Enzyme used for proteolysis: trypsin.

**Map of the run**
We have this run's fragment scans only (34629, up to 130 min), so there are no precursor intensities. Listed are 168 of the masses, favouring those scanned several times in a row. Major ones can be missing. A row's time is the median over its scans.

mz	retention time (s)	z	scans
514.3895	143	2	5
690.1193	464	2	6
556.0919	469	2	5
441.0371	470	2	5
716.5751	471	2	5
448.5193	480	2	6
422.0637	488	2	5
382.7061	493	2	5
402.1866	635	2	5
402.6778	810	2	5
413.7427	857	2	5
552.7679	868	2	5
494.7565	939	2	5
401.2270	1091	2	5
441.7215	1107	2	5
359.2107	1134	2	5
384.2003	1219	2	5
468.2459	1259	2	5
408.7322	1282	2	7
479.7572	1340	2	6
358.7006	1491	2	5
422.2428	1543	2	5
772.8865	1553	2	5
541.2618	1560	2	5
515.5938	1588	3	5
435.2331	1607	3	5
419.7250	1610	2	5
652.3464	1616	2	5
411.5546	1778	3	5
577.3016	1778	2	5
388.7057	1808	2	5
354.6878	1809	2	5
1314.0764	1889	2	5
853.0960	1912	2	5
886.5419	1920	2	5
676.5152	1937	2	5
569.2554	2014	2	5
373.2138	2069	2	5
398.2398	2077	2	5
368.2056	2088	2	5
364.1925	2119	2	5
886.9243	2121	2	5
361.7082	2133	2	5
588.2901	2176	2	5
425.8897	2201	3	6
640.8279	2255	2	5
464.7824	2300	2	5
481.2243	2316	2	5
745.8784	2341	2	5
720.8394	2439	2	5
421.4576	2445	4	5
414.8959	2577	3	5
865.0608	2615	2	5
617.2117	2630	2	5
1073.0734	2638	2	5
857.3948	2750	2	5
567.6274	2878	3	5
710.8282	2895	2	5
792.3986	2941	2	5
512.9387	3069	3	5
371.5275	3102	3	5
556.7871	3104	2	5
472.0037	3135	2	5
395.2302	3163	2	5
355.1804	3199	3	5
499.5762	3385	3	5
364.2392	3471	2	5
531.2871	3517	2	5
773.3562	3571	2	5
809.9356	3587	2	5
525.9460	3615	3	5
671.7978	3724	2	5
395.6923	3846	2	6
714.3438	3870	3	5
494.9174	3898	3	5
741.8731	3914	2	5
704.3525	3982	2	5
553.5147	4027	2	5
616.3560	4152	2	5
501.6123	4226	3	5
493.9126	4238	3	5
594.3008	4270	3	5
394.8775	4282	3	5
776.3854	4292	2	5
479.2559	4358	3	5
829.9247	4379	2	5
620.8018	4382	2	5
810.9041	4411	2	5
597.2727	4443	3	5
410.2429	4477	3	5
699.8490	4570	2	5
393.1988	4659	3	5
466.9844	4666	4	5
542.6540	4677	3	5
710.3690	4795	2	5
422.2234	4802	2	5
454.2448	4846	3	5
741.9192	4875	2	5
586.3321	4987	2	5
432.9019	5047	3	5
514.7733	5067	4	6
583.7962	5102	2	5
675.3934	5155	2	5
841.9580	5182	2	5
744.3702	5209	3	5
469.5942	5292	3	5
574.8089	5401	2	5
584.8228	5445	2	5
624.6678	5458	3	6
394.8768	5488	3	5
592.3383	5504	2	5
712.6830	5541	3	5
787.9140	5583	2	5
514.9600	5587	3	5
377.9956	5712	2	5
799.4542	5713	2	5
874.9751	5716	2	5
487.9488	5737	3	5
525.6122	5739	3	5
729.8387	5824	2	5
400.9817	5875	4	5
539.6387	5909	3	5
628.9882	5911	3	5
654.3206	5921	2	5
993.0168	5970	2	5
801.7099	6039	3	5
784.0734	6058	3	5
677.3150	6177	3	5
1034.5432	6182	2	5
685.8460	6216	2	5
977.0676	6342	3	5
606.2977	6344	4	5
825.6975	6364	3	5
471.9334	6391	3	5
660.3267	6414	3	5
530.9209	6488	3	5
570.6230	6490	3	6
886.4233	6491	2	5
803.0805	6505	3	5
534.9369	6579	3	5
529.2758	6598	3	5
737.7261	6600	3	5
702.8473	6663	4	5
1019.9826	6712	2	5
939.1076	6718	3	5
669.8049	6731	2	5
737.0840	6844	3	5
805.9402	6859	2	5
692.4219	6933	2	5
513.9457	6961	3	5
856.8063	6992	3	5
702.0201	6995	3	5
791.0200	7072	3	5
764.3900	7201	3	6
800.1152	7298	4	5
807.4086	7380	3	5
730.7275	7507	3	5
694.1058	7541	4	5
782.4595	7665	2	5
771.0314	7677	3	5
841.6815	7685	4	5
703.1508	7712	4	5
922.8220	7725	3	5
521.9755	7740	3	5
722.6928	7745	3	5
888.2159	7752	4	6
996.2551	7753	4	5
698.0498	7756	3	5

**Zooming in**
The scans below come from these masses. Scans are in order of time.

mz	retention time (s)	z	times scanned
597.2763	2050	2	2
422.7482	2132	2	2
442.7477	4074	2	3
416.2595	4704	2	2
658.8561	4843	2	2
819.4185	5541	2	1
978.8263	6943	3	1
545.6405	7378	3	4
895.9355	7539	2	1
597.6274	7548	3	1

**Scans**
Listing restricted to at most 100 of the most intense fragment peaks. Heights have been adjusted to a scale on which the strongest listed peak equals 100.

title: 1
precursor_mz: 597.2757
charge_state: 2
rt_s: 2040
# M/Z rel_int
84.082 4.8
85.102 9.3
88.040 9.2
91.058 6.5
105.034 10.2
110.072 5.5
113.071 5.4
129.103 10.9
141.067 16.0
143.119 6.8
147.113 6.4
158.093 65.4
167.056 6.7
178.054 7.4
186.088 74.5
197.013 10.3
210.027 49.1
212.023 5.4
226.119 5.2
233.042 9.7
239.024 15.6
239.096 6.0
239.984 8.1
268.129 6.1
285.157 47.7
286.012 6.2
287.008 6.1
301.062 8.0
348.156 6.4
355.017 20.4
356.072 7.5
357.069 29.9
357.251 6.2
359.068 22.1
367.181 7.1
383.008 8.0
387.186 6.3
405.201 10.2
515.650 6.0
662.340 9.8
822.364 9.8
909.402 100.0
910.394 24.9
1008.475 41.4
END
Labelled peaks: y1 +K = 147.113, y3 +EE = 405.201, y6 +GSI = 662.340, y7 +C(cam) = 822.364, y8 +S = 909.402, y9 +V = 1008.475, b2 +NA = 186.088, b3 +V = 285.157, y1-H2O = 129.103, y3-H2O = 387.186, b3-NH3 = 268.129, a2 = 158.093, immonium K-NH3 = 84.082
Peptide call: NAVSC(cam)GSIEEK - firm

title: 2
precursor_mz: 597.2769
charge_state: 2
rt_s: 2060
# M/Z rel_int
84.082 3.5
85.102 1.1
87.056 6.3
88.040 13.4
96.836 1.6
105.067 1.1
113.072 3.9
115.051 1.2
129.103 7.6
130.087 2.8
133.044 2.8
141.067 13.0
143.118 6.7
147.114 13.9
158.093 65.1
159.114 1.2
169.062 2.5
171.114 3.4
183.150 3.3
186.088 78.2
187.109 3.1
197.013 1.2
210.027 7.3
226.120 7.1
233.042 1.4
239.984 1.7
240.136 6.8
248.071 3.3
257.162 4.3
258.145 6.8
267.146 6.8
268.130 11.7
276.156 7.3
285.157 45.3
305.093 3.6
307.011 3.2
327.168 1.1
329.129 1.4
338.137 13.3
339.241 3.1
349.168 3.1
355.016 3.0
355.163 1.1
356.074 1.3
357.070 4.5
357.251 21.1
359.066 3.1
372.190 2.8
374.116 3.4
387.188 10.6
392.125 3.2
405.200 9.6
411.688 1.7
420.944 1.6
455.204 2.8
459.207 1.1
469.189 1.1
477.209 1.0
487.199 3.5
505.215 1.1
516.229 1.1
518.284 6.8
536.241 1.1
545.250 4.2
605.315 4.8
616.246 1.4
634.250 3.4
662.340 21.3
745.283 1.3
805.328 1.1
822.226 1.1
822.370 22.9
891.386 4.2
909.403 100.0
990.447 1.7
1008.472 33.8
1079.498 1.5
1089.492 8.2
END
Same precursor as scan 1 and at about the same time. Shared peaks include that scan's b2, b3, y1, y3, y6, y7, y8 and y9.
Labelled peaks: y1 +K = 147.114, y2 +E = 276.156, y3 +E = 405.200, y4 +I = 518.284, y5 +S = 605.315, y6 +G = 662.340, y7 +C(cam) = 822.370, y7(2+) = 411.688, y8 +S = 909.403, y8(2+) = 455.204, y9 +V = 1008.472, b2 +NA = 186.088, b3 +V = 285.157, b4 +S = 372.190, y1-H2O = 129.103, y1-NH3 = 130.087, y2-H2O = 258.145, y3-H2O = 387.188, y8-H2O = 891.386, b2-NH3 = 169.062, b3-H2O = 267.146, b3-NH3 = 268.130, b4-NH3 = 355.163, a1 = 87.056, a2 = 158.093, a3 = 257.162, internal AV-CO = 143.118, internal VS-CO = 159.114, internal AV = 171.114, internal VS = 187.109, internal SC(cam) = 248.071, internal SC(cam)G = 305.093, internal SC(cam)GS = 392.125, internal SIEE = 459.207, immonium K-NH3 = 84.082, immonium C(cam) = 133.044
Peptide call: NAVSC(cam)GSIEEK - firm

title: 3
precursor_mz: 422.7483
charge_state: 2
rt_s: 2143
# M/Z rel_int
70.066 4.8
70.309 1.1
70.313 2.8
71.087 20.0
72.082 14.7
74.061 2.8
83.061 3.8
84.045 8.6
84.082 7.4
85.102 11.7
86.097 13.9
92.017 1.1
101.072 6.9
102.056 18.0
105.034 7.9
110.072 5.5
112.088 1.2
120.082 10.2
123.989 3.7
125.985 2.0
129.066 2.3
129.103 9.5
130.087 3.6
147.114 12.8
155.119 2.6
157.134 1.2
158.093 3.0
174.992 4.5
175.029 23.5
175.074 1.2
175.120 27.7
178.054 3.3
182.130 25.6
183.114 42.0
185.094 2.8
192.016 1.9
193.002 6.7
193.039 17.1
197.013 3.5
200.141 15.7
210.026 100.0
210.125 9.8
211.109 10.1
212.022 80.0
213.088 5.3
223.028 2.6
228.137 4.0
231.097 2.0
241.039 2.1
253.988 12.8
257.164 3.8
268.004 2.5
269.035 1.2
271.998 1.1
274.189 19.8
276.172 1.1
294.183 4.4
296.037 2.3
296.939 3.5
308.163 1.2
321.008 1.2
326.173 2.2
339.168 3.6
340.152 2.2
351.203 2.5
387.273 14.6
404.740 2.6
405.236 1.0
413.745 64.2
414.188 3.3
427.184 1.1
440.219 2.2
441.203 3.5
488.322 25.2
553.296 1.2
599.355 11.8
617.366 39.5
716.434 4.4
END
Labelled peaks: y1 +R = 175.120, y2 +V = 274.189, y3 +I = 387.273, y4 +T = 488.322, y5 +E = 617.366, y6 +V = 716.434, b2 +QV = 228.137, y1-NH3 = 158.093, y2-NH3 = 257.164, y5-H2O = 599.355, b2-H2O = 210.125, b2-NH3 = 211.109, b3-H2O = 339.168, b3-NH3 = 340.152, b4-H2O = 440.219, b4-NH3 = 441.203, b5-H2O = 553.296, a1 = 101.072, a2 = 200.141, p-H2O(2+) = 413.745, immonium V = 72.082, immonium T = 74.061, immonium E-H2O = 84.045, immonium L/I = 86.097, immonium E = 102.056, immonium R-NH3 = 112.088
Peptide call: QVETIVR - firm

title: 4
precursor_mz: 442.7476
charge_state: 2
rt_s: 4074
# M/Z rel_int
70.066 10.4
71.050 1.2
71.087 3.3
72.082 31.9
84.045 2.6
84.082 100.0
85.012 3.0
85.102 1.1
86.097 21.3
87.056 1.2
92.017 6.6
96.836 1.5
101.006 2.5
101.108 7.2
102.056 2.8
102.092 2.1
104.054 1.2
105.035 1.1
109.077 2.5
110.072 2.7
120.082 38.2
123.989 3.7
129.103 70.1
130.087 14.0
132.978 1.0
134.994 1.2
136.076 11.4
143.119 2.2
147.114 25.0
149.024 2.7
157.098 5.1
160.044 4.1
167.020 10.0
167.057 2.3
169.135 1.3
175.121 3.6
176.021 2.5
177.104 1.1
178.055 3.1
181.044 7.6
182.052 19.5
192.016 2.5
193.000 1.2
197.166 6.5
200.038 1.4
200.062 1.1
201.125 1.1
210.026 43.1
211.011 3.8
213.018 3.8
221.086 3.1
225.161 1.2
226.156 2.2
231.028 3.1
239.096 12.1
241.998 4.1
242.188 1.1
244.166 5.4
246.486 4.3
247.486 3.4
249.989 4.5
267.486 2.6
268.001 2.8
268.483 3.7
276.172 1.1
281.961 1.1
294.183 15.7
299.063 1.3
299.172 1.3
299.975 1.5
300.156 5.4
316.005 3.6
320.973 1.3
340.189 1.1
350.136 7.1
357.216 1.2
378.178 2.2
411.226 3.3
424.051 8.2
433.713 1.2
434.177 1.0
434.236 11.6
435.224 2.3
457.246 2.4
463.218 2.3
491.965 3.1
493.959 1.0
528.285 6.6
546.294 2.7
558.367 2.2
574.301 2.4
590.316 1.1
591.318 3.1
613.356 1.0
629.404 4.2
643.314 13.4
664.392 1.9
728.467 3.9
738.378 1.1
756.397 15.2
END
Labelled peaks: y1 +K = 147.114, y2 +F = 294.183, y3 +Y = 457.246, y4 +A = 528.285, y5 +D = 643.314, y6 +L = 756.397, b2 +KL = 242.188, b3 +D = 357.216, b5 +AY = 591.318, y1-H2O = 129.103, y1-NH3 = 130.087, y2-H2O = 276.172, b2-NH3 = 225.161, b3-NH3 = 340.189, b4-NH3 = 411.226, a1 = 101.108, p-NH3(2+) = 434.236, internal LDA = 300.156, internal DAY = 350.136, internal LDAY = 463.218, immonium K-NH3 = 84.082, immonium L/I = 86.097, immonium F = 120.082, immonium Y = 136.076
Peptide call: KLDAYFK - firm

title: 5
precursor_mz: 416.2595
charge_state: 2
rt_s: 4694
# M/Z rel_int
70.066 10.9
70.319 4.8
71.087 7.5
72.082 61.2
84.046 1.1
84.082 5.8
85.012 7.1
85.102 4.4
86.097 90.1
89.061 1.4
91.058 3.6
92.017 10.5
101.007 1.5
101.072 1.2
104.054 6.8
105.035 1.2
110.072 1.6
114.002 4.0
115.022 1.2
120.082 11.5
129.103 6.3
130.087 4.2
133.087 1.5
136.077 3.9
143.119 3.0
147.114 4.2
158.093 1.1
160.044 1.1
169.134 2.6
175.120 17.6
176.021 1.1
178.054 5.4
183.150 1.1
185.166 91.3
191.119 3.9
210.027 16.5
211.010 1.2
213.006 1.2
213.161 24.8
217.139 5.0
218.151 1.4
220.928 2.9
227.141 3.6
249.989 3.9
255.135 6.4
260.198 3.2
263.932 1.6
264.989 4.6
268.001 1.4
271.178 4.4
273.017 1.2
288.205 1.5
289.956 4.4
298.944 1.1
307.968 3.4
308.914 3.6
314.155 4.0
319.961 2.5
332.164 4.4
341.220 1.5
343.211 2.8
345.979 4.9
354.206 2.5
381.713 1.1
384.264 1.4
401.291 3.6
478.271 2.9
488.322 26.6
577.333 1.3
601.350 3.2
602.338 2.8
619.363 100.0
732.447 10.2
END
Labelled peaks: y1 +R = 175.120, y2 +L = 288.205, y3 +L = 401.291, y4 +S = 488.322, y5 +M = 619.363, y6 +I = 732.447, b2 +VI = 213.161, y1-NH3 = 158.093, y2-NH3 = 271.178, y3-NH3 = 384.264, y5-H2O = 601.350, y5-NH3 = 602.338, a2 = 185.166, internal IMS-H2O = 314.155, internal IMS = 332.164, immonium V = 72.082, immonium L/I = 86.097, immonium M = 104.054
Peptide call: VIMSLLR - firm

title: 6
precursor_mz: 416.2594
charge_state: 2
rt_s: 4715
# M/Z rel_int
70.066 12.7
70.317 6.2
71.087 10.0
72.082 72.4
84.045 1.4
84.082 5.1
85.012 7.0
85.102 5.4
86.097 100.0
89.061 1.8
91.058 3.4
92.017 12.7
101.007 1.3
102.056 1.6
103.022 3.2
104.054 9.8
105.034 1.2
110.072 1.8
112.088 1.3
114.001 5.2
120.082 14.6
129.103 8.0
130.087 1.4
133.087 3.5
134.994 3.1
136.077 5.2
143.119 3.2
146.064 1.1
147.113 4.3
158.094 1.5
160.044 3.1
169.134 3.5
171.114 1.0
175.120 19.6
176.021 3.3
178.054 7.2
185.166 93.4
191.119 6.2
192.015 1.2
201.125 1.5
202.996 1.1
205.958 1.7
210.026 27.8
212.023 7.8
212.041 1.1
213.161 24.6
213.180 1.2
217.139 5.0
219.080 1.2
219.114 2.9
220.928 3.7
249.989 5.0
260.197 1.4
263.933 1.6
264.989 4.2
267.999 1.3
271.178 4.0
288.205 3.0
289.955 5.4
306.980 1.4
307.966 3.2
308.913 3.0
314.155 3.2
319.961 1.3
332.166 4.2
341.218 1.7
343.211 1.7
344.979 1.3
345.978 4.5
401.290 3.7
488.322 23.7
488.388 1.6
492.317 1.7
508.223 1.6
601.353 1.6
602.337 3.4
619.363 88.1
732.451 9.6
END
The same precursor as scan 5 and at about the same time. The peaks in common include scan 5's b2, y1, y2, y3, y4, y5 and y6.
Labelled peaks: y1 +R = 175.120, y2 +L = 288.205, y3 +L = 401.290, y4 +S = 488.322, y5 +M = 619.363, y6 +I = 732.451, b2 +VI = 213.161, y1-NH3 = 158.094, y2-NH3 = 271.178, y5-H2O = 601.353, y5-NH3 = 602.337, a2 = 185.166, internal SL = 201.125, internal MS = 219.080, internal IMS-H2O = 314.155, internal IMS = 332.166, immonium V = 72.082, immonium L/I = 86.097, immonium M = 104.054, immonium R-NH3 = 112.088
Peptide call: VIMSLLR - firm

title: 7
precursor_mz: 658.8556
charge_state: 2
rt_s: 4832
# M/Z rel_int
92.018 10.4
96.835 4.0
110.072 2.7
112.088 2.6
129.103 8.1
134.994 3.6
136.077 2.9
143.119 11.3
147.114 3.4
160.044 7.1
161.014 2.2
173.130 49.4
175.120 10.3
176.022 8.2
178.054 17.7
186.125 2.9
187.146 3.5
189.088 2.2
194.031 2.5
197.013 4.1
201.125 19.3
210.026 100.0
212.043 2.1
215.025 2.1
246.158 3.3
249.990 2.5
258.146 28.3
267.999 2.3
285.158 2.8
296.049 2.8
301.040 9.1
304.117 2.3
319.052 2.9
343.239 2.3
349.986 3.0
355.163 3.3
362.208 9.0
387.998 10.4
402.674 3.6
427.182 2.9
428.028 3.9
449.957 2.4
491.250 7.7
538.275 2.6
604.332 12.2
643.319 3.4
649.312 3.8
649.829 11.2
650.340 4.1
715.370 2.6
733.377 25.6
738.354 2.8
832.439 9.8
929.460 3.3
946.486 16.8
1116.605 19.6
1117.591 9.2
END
Labelled peaks: y1 +K = 147.114, y3 +NT = 362.208, y4 +E = 491.250, y5 +L = 604.332, y6 +E = 733.377, y7 +V = 832.439, y8 +N = 946.486, y10 +GL = 1116.605, b2 +SL = 201.125, b3 +G = 258.146, y1-H2O = 129.103, y6-H2O = 715.370, y8-NH3 = 929.460, a2 = 173.130, p-NH3(2+) = 650.340, internal GLN = 285.158
Peptide call: SLGLNVELENTK - firm

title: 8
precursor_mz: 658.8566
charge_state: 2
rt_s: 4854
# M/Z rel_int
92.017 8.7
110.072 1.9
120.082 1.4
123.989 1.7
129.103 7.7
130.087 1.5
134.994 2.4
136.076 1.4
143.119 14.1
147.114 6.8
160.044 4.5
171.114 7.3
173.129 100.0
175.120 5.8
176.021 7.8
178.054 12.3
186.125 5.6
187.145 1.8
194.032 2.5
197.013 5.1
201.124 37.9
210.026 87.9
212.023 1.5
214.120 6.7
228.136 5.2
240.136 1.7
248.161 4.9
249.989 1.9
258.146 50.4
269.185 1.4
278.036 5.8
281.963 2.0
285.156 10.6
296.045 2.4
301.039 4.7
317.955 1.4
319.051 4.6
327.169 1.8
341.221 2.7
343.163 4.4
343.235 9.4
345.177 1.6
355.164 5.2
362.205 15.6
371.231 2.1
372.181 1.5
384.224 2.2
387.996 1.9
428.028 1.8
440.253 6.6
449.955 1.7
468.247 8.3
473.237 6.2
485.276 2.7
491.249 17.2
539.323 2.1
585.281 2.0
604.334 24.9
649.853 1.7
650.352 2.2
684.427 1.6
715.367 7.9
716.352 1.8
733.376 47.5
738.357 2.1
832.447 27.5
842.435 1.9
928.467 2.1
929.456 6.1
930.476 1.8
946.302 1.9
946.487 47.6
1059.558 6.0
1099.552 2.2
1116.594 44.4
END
The same precursor as scan 7 and at about the same time. Shared peaks include that scan's y1, y3, y4, y5, y6, y7, y8 and y10.
Labelled peaks: y1 +K = 147.114, y2 +T = 248.161, y3 +N = 362.205, y4 +E = 491.249, y5 +L = 604.334, y6 +E = 733.376, y7 +V = 832.447, y8 +N = 946.487, y10 +GL = 1116.594, b2 +SL = 201.124, b3 +G = 258.146, b4 +L = 371.231, b5 +N = 485.276, y1-H2O = 129.103, y1-NH3 = 130.087, y3-NH3 = 345.177, y4-H2O = 473.237, y6-H2O = 715.367, y6-NH3 = 716.352, y8-NH3 = 929.456, b3-H2O = 240.136, b5-NH3 = 468.247, a2 = 173.129, a4 = 343.235, p-H2O(2+) = 649.853, p-NH3(2+) = 650.352, internal LG-CO = 143.119, internal LG = 171.114, internal NV-CO = 186.125, internal NV = 214.120, internal LN = 228.136, internal GLN = 285.156, internal NVE = 343.163, internal ELE = 372.181, internal GLNV = 384.224
Peptide call: SLGLNVELENTK - firm

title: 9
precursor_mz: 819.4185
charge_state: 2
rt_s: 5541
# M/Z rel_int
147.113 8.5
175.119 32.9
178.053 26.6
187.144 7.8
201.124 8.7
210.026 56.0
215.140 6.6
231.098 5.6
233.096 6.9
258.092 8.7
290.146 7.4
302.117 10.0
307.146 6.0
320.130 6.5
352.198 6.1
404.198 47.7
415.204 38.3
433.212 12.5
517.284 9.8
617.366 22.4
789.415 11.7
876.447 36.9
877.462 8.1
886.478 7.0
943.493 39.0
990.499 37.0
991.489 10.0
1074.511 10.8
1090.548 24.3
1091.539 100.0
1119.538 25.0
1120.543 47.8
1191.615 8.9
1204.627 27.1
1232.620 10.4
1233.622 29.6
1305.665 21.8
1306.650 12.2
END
Labelled peaks: y1 +R = 175.119, y2 +D = 290.146, y5 +TLI = 617.366, y7 +GD = 789.415, y8 +S = 876.447, y9 +N = 990.499, y10 +T = 1091.539, y11 +I = 1204.627, y12 +T = 1305.665, b2 +LS = 201.124, b4 +MT = 433.212, y10-NH3 = 1074.511, b4-H2O = 415.204, internal TI-CO = 187.144, internal TI = 215.140, internal MT = 233.096, internal SMT-H2O = 302.117, internal SMT = 320.130
Peptide call: LSMTITNSGDTLIDR selected as M+1 - firm

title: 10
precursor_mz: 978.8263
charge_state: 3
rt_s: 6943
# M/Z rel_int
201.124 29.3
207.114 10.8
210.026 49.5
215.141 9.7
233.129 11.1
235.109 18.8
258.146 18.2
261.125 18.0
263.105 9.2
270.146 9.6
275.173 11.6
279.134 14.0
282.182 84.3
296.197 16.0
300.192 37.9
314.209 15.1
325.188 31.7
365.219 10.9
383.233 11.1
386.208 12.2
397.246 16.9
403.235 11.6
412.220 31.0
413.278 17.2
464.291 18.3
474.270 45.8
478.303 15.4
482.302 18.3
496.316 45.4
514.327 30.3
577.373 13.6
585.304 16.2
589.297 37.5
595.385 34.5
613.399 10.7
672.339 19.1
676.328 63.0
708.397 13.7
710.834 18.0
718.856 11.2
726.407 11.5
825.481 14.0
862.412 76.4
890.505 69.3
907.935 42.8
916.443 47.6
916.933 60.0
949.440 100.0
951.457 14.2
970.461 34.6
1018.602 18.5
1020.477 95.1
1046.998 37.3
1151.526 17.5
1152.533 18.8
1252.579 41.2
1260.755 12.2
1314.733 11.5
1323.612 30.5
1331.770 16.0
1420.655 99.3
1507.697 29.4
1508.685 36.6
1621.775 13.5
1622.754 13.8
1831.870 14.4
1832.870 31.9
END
Labelled peaks: y2 +QK = 275.173, y3 +Q = 403.235, y4 +A = 474.270, y5 +D = 589.297, y6 +S = 676.328, y7 +W = 862.412, y8 +S = 949.440, y9 +A = 1020.477, y10 +M = 1151.526, y11 +T = 1252.579, y12 +A = 1323.612, y13 +P = 1420.655, y13(2+) = 710.834, y14 +S = 1507.697, y17 +PLN = 1831.870, y17(2+) = 916.443, b2 +VT = 201.124, b3 +V = 300.192, b4 +I = 413.278, b5 +T = 514.327, b6 +V = 613.399, y2-NH3 = 258.146, y3-NH3 = 386.208, y17-NH3(2+) = 907.935, y21-H2O(2+) = 1152.533, b3-H2O = 282.182, b5-H2O = 496.316, b6-H2O = 595.385, b8-H2O = 825.481, internal IT = 215.141, internal PY-CO = 233.129, internal PY = 261.125, internal PAT = 270.146, internal TVI-H2O = 296.197, internal TVI = 314.209, internal PLN = 325.188, internal PLNS = 412.220, internal PYPLN = 585.304, internal PYPLNS = 672.339
Peptide call: VTVITVTEPYPLNSPATMASWSDAQQK - firm

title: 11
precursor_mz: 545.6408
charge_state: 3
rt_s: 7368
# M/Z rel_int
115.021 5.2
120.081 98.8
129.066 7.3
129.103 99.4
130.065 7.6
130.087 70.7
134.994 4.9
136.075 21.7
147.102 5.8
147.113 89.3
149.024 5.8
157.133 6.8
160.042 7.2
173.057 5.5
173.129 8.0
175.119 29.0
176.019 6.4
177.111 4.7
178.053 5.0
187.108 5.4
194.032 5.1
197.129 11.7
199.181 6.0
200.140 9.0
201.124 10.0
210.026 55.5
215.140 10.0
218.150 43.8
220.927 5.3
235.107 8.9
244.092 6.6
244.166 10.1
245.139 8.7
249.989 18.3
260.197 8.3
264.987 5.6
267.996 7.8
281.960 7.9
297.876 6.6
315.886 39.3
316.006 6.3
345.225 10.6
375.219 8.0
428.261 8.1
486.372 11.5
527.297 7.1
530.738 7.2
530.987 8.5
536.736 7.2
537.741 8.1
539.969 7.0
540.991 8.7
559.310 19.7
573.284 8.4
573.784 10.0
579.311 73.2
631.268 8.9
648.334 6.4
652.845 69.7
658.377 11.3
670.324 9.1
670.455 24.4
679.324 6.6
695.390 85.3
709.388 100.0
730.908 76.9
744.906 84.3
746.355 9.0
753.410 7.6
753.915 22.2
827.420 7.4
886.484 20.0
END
Labelled peaks: y1 +K = 147.113, y2 +A = 218.150, y6(2+) = 375.219, b4 = 428.261, b6 +MV = 658.377, b8 +ID = 886.484, b10(2+) +RD = 579.311, b11(2+) +F = 652.845, b12(2+) +L = 709.388, b13(2+) +A = 744.906, y1-H2O = 129.103, y1-NH3 = 130.087, y2-H2O = 200.140, y2-NH3 = 201.124, y12-H2O(2+) = 695.390, y13-H2O(2+) = 730.908, p-NH3(3+) = 539.969, immonium F = 120.081
Peptide call: RALSMVIDRDFLAK - firm

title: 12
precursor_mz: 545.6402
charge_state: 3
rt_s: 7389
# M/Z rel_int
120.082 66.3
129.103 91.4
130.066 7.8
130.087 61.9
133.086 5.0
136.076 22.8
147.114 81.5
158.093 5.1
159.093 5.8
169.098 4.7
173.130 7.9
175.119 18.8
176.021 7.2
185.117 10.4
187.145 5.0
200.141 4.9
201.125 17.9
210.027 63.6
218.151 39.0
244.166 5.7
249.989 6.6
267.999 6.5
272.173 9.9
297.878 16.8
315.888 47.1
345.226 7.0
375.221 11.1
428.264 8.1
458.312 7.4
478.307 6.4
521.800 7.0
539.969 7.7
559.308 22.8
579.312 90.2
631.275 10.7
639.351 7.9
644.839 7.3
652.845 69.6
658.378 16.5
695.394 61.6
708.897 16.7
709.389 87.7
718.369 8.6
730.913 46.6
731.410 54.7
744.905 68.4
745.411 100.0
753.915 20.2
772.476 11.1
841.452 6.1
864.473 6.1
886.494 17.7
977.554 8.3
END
Same precursor as scan 11 and at about the same time. Recurring here: that scan's b8, b10(2+), b11(2+), b12(2+), b13(2+), y1, y2 and y6(2+).
Labelled peaks: y1 +K = 147.114, y2 +A = 218.151, y4 +FL = 478.307, y6(2+) +RD = 375.221, y7 +D = 864.473, y8 +I = 977.554, b4 = 428.264, b5 +M = 559.308, b6 +V = 658.378, b8 +ID = 886.494, b9(2+) +R = 521.800, b10(2+) +D = 579.312, b11(2+) +F = 652.845, b12(2+) +L = 709.389, b13(2+) +A = 744.905, y1-H2O = 129.103, y1-NH3 = 130.087, y2-H2O = 200.141, y2-NH3 = 201.125, y6-H2O = 731.410, y12-H2O(2+) = 695.394, y13-H2O(2+) = 730.913, p-NH3(3+) = 539.969, immonium F = 120.082, b13(2+) 13C = 745.411
Peptide call: RALSMVIDRDFLAK - firm

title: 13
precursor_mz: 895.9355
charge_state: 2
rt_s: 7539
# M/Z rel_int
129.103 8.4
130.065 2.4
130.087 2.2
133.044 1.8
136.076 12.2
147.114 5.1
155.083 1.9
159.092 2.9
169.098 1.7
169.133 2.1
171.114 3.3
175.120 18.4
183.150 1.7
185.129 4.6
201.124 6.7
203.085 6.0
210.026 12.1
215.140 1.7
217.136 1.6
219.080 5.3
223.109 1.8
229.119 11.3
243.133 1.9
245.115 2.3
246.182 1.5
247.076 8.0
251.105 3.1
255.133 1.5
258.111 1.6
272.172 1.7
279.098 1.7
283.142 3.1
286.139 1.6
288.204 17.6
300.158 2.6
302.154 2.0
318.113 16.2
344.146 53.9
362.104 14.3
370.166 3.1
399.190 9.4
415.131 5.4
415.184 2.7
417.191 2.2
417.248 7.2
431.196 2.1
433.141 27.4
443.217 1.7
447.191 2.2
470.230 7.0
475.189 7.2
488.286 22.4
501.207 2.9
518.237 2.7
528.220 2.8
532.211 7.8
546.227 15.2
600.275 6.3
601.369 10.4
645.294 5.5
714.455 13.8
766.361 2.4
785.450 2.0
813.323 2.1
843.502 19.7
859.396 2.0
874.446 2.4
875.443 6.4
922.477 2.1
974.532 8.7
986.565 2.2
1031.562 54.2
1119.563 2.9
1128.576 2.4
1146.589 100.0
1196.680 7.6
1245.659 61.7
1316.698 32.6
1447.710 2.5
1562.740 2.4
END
Labelled peaks: y1 +R = 175.120, y2 +I = 288.204, y3 +E = 417.248, y4 +A = 488.286, y5 +I = 601.369, y6 +L = 714.455, y7 +E = 843.502, y8 +M = 974.532, y9 +G = 1031.562, y10 +D = 1146.589, y11 +V = 1245.659, y12 +A = 1316.698, b2 +LD = 229.119, b3 +D = 344.146, b4 +M = 475.189, b5 +A = 546.227, b6 +V = 645.294, y10-H2O = 1128.576, b5-H2O = 528.220, a2 = 201.124, a4 = 447.191, internal AV = 171.114, internal IA = 185.129, internal MA = 203.085, internal EL-CO = 215.140, internal DM-CO = 219.080, internal EL = 243.133, internal DM = 247.076, internal AVD = 286.139, internal MAV = 302.154, internal DMA = 318.113, internal DDM = 362.104, internal GMEL = 431.196, internal DDMA = 433.141
Peptide call: LDDMAVDGMELIAEIR - firm

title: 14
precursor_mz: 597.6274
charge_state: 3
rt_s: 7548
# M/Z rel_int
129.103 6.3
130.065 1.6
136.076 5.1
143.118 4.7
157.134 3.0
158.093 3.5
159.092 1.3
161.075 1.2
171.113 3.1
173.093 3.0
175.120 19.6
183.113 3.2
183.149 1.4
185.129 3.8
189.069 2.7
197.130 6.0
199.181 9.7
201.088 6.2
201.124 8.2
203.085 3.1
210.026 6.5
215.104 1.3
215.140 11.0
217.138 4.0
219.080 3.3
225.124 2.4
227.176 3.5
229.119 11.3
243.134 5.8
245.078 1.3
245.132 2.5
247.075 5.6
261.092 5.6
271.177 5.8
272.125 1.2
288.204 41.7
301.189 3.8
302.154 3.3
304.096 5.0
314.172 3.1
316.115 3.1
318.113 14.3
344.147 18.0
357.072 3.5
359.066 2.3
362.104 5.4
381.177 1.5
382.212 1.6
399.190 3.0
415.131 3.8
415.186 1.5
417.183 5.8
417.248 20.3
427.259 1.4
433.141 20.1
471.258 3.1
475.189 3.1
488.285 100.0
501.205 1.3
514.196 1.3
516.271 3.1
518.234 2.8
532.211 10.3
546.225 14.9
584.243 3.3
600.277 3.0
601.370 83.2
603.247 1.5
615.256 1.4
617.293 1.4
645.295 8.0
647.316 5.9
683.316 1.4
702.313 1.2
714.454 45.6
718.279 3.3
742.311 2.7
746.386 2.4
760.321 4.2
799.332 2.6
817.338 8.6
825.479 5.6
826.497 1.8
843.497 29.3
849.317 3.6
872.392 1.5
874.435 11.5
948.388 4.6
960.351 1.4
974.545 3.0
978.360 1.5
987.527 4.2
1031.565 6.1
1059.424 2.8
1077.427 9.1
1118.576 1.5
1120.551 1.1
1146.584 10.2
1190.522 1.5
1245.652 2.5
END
The same neutral mass as scan 13, in a different charge state and at about the same time. Shared peaks include that scan's y4, y5, y6, y7, y8, y9, y10 and y11.
Labelled peaks: y1 +R = 175.120, y2 +I = 288.204, y3 +E = 417.248, y4 +A = 488.285, y5 +I = 601.370, y5(2+) = 301.189, y6 +L = 714.454, y7 +E = 843.497, y8 +M = 974.545, y9 +G = 1031.565, y10 +D = 1146.584, y11 +V = 1245.652, b2 +LD = 229.119, b3 +D = 344.147, b4 +M = 475.189, b5 +A = 546.225, b6 +V = 645.295, b7 +D = 760.321, b8 +G = 817.338, b9 +M = 948.388, b10 +E = 1077.427, b11 +L = 1190.522, y1-NH3 = 158.093, y2-NH3 = 271.177, y4-NH3 = 471.258, y7-H2O = 825.479, b7-H2O = 742.311, b8-H2O = 799.332, b10-H2O = 1059.424, a2 = 201.124, a5 = 518.234, internal AV-CO = 143.118, internal IA-CO = 157.134, internal GM-CO = 161.075, internal AV = 171.113, internal AE-CO = 173.093, internal IA = 185.129, internal GM = 189.069, internal LI-CO = 199.181, internal AE = 201.088, internal MA = 203.085, internal VD = 215.104, internal DM-CO = 219.080, internal LI = 227.176, internal DM = 247.075, internal ME = 261.092, internal VDG = 272.125, internal MAV = 302.154, internal DGM = 304.096, internal DMA = 318.113, internal DDM = 362.104, internal DMAV = 417.183, internal ELIA = 427.259, internal DDMA = 433.141
Peptide call: LDDMAVDGMELIAEIR - firm
Likely also present: ELAEDIMLGAVMFGHR, 3+, precursor 596.96. Ions: b2 = 243.134, b3 = 314.172, y4 = 516.271, y5 = 647.316, y8 = 874.435, y9 = 987.527

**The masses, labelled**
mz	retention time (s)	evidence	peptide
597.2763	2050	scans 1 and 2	NAVSC(cam)GSIEEK
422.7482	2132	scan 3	QVETIVR
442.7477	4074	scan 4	KLDAYFK
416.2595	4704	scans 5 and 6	VIMSLLR
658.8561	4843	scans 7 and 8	SLGLNVELENTK
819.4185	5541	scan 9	LSMTITNSGDTLIDR selected as M+1
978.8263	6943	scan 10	VTVITVTEPYPLNSPATMASWSDAQQK
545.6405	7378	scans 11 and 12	RALSMVIDRDFLAK
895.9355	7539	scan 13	LDDMAVDGMELIAEIR
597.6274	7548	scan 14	LDDMAVDGMELIAEIR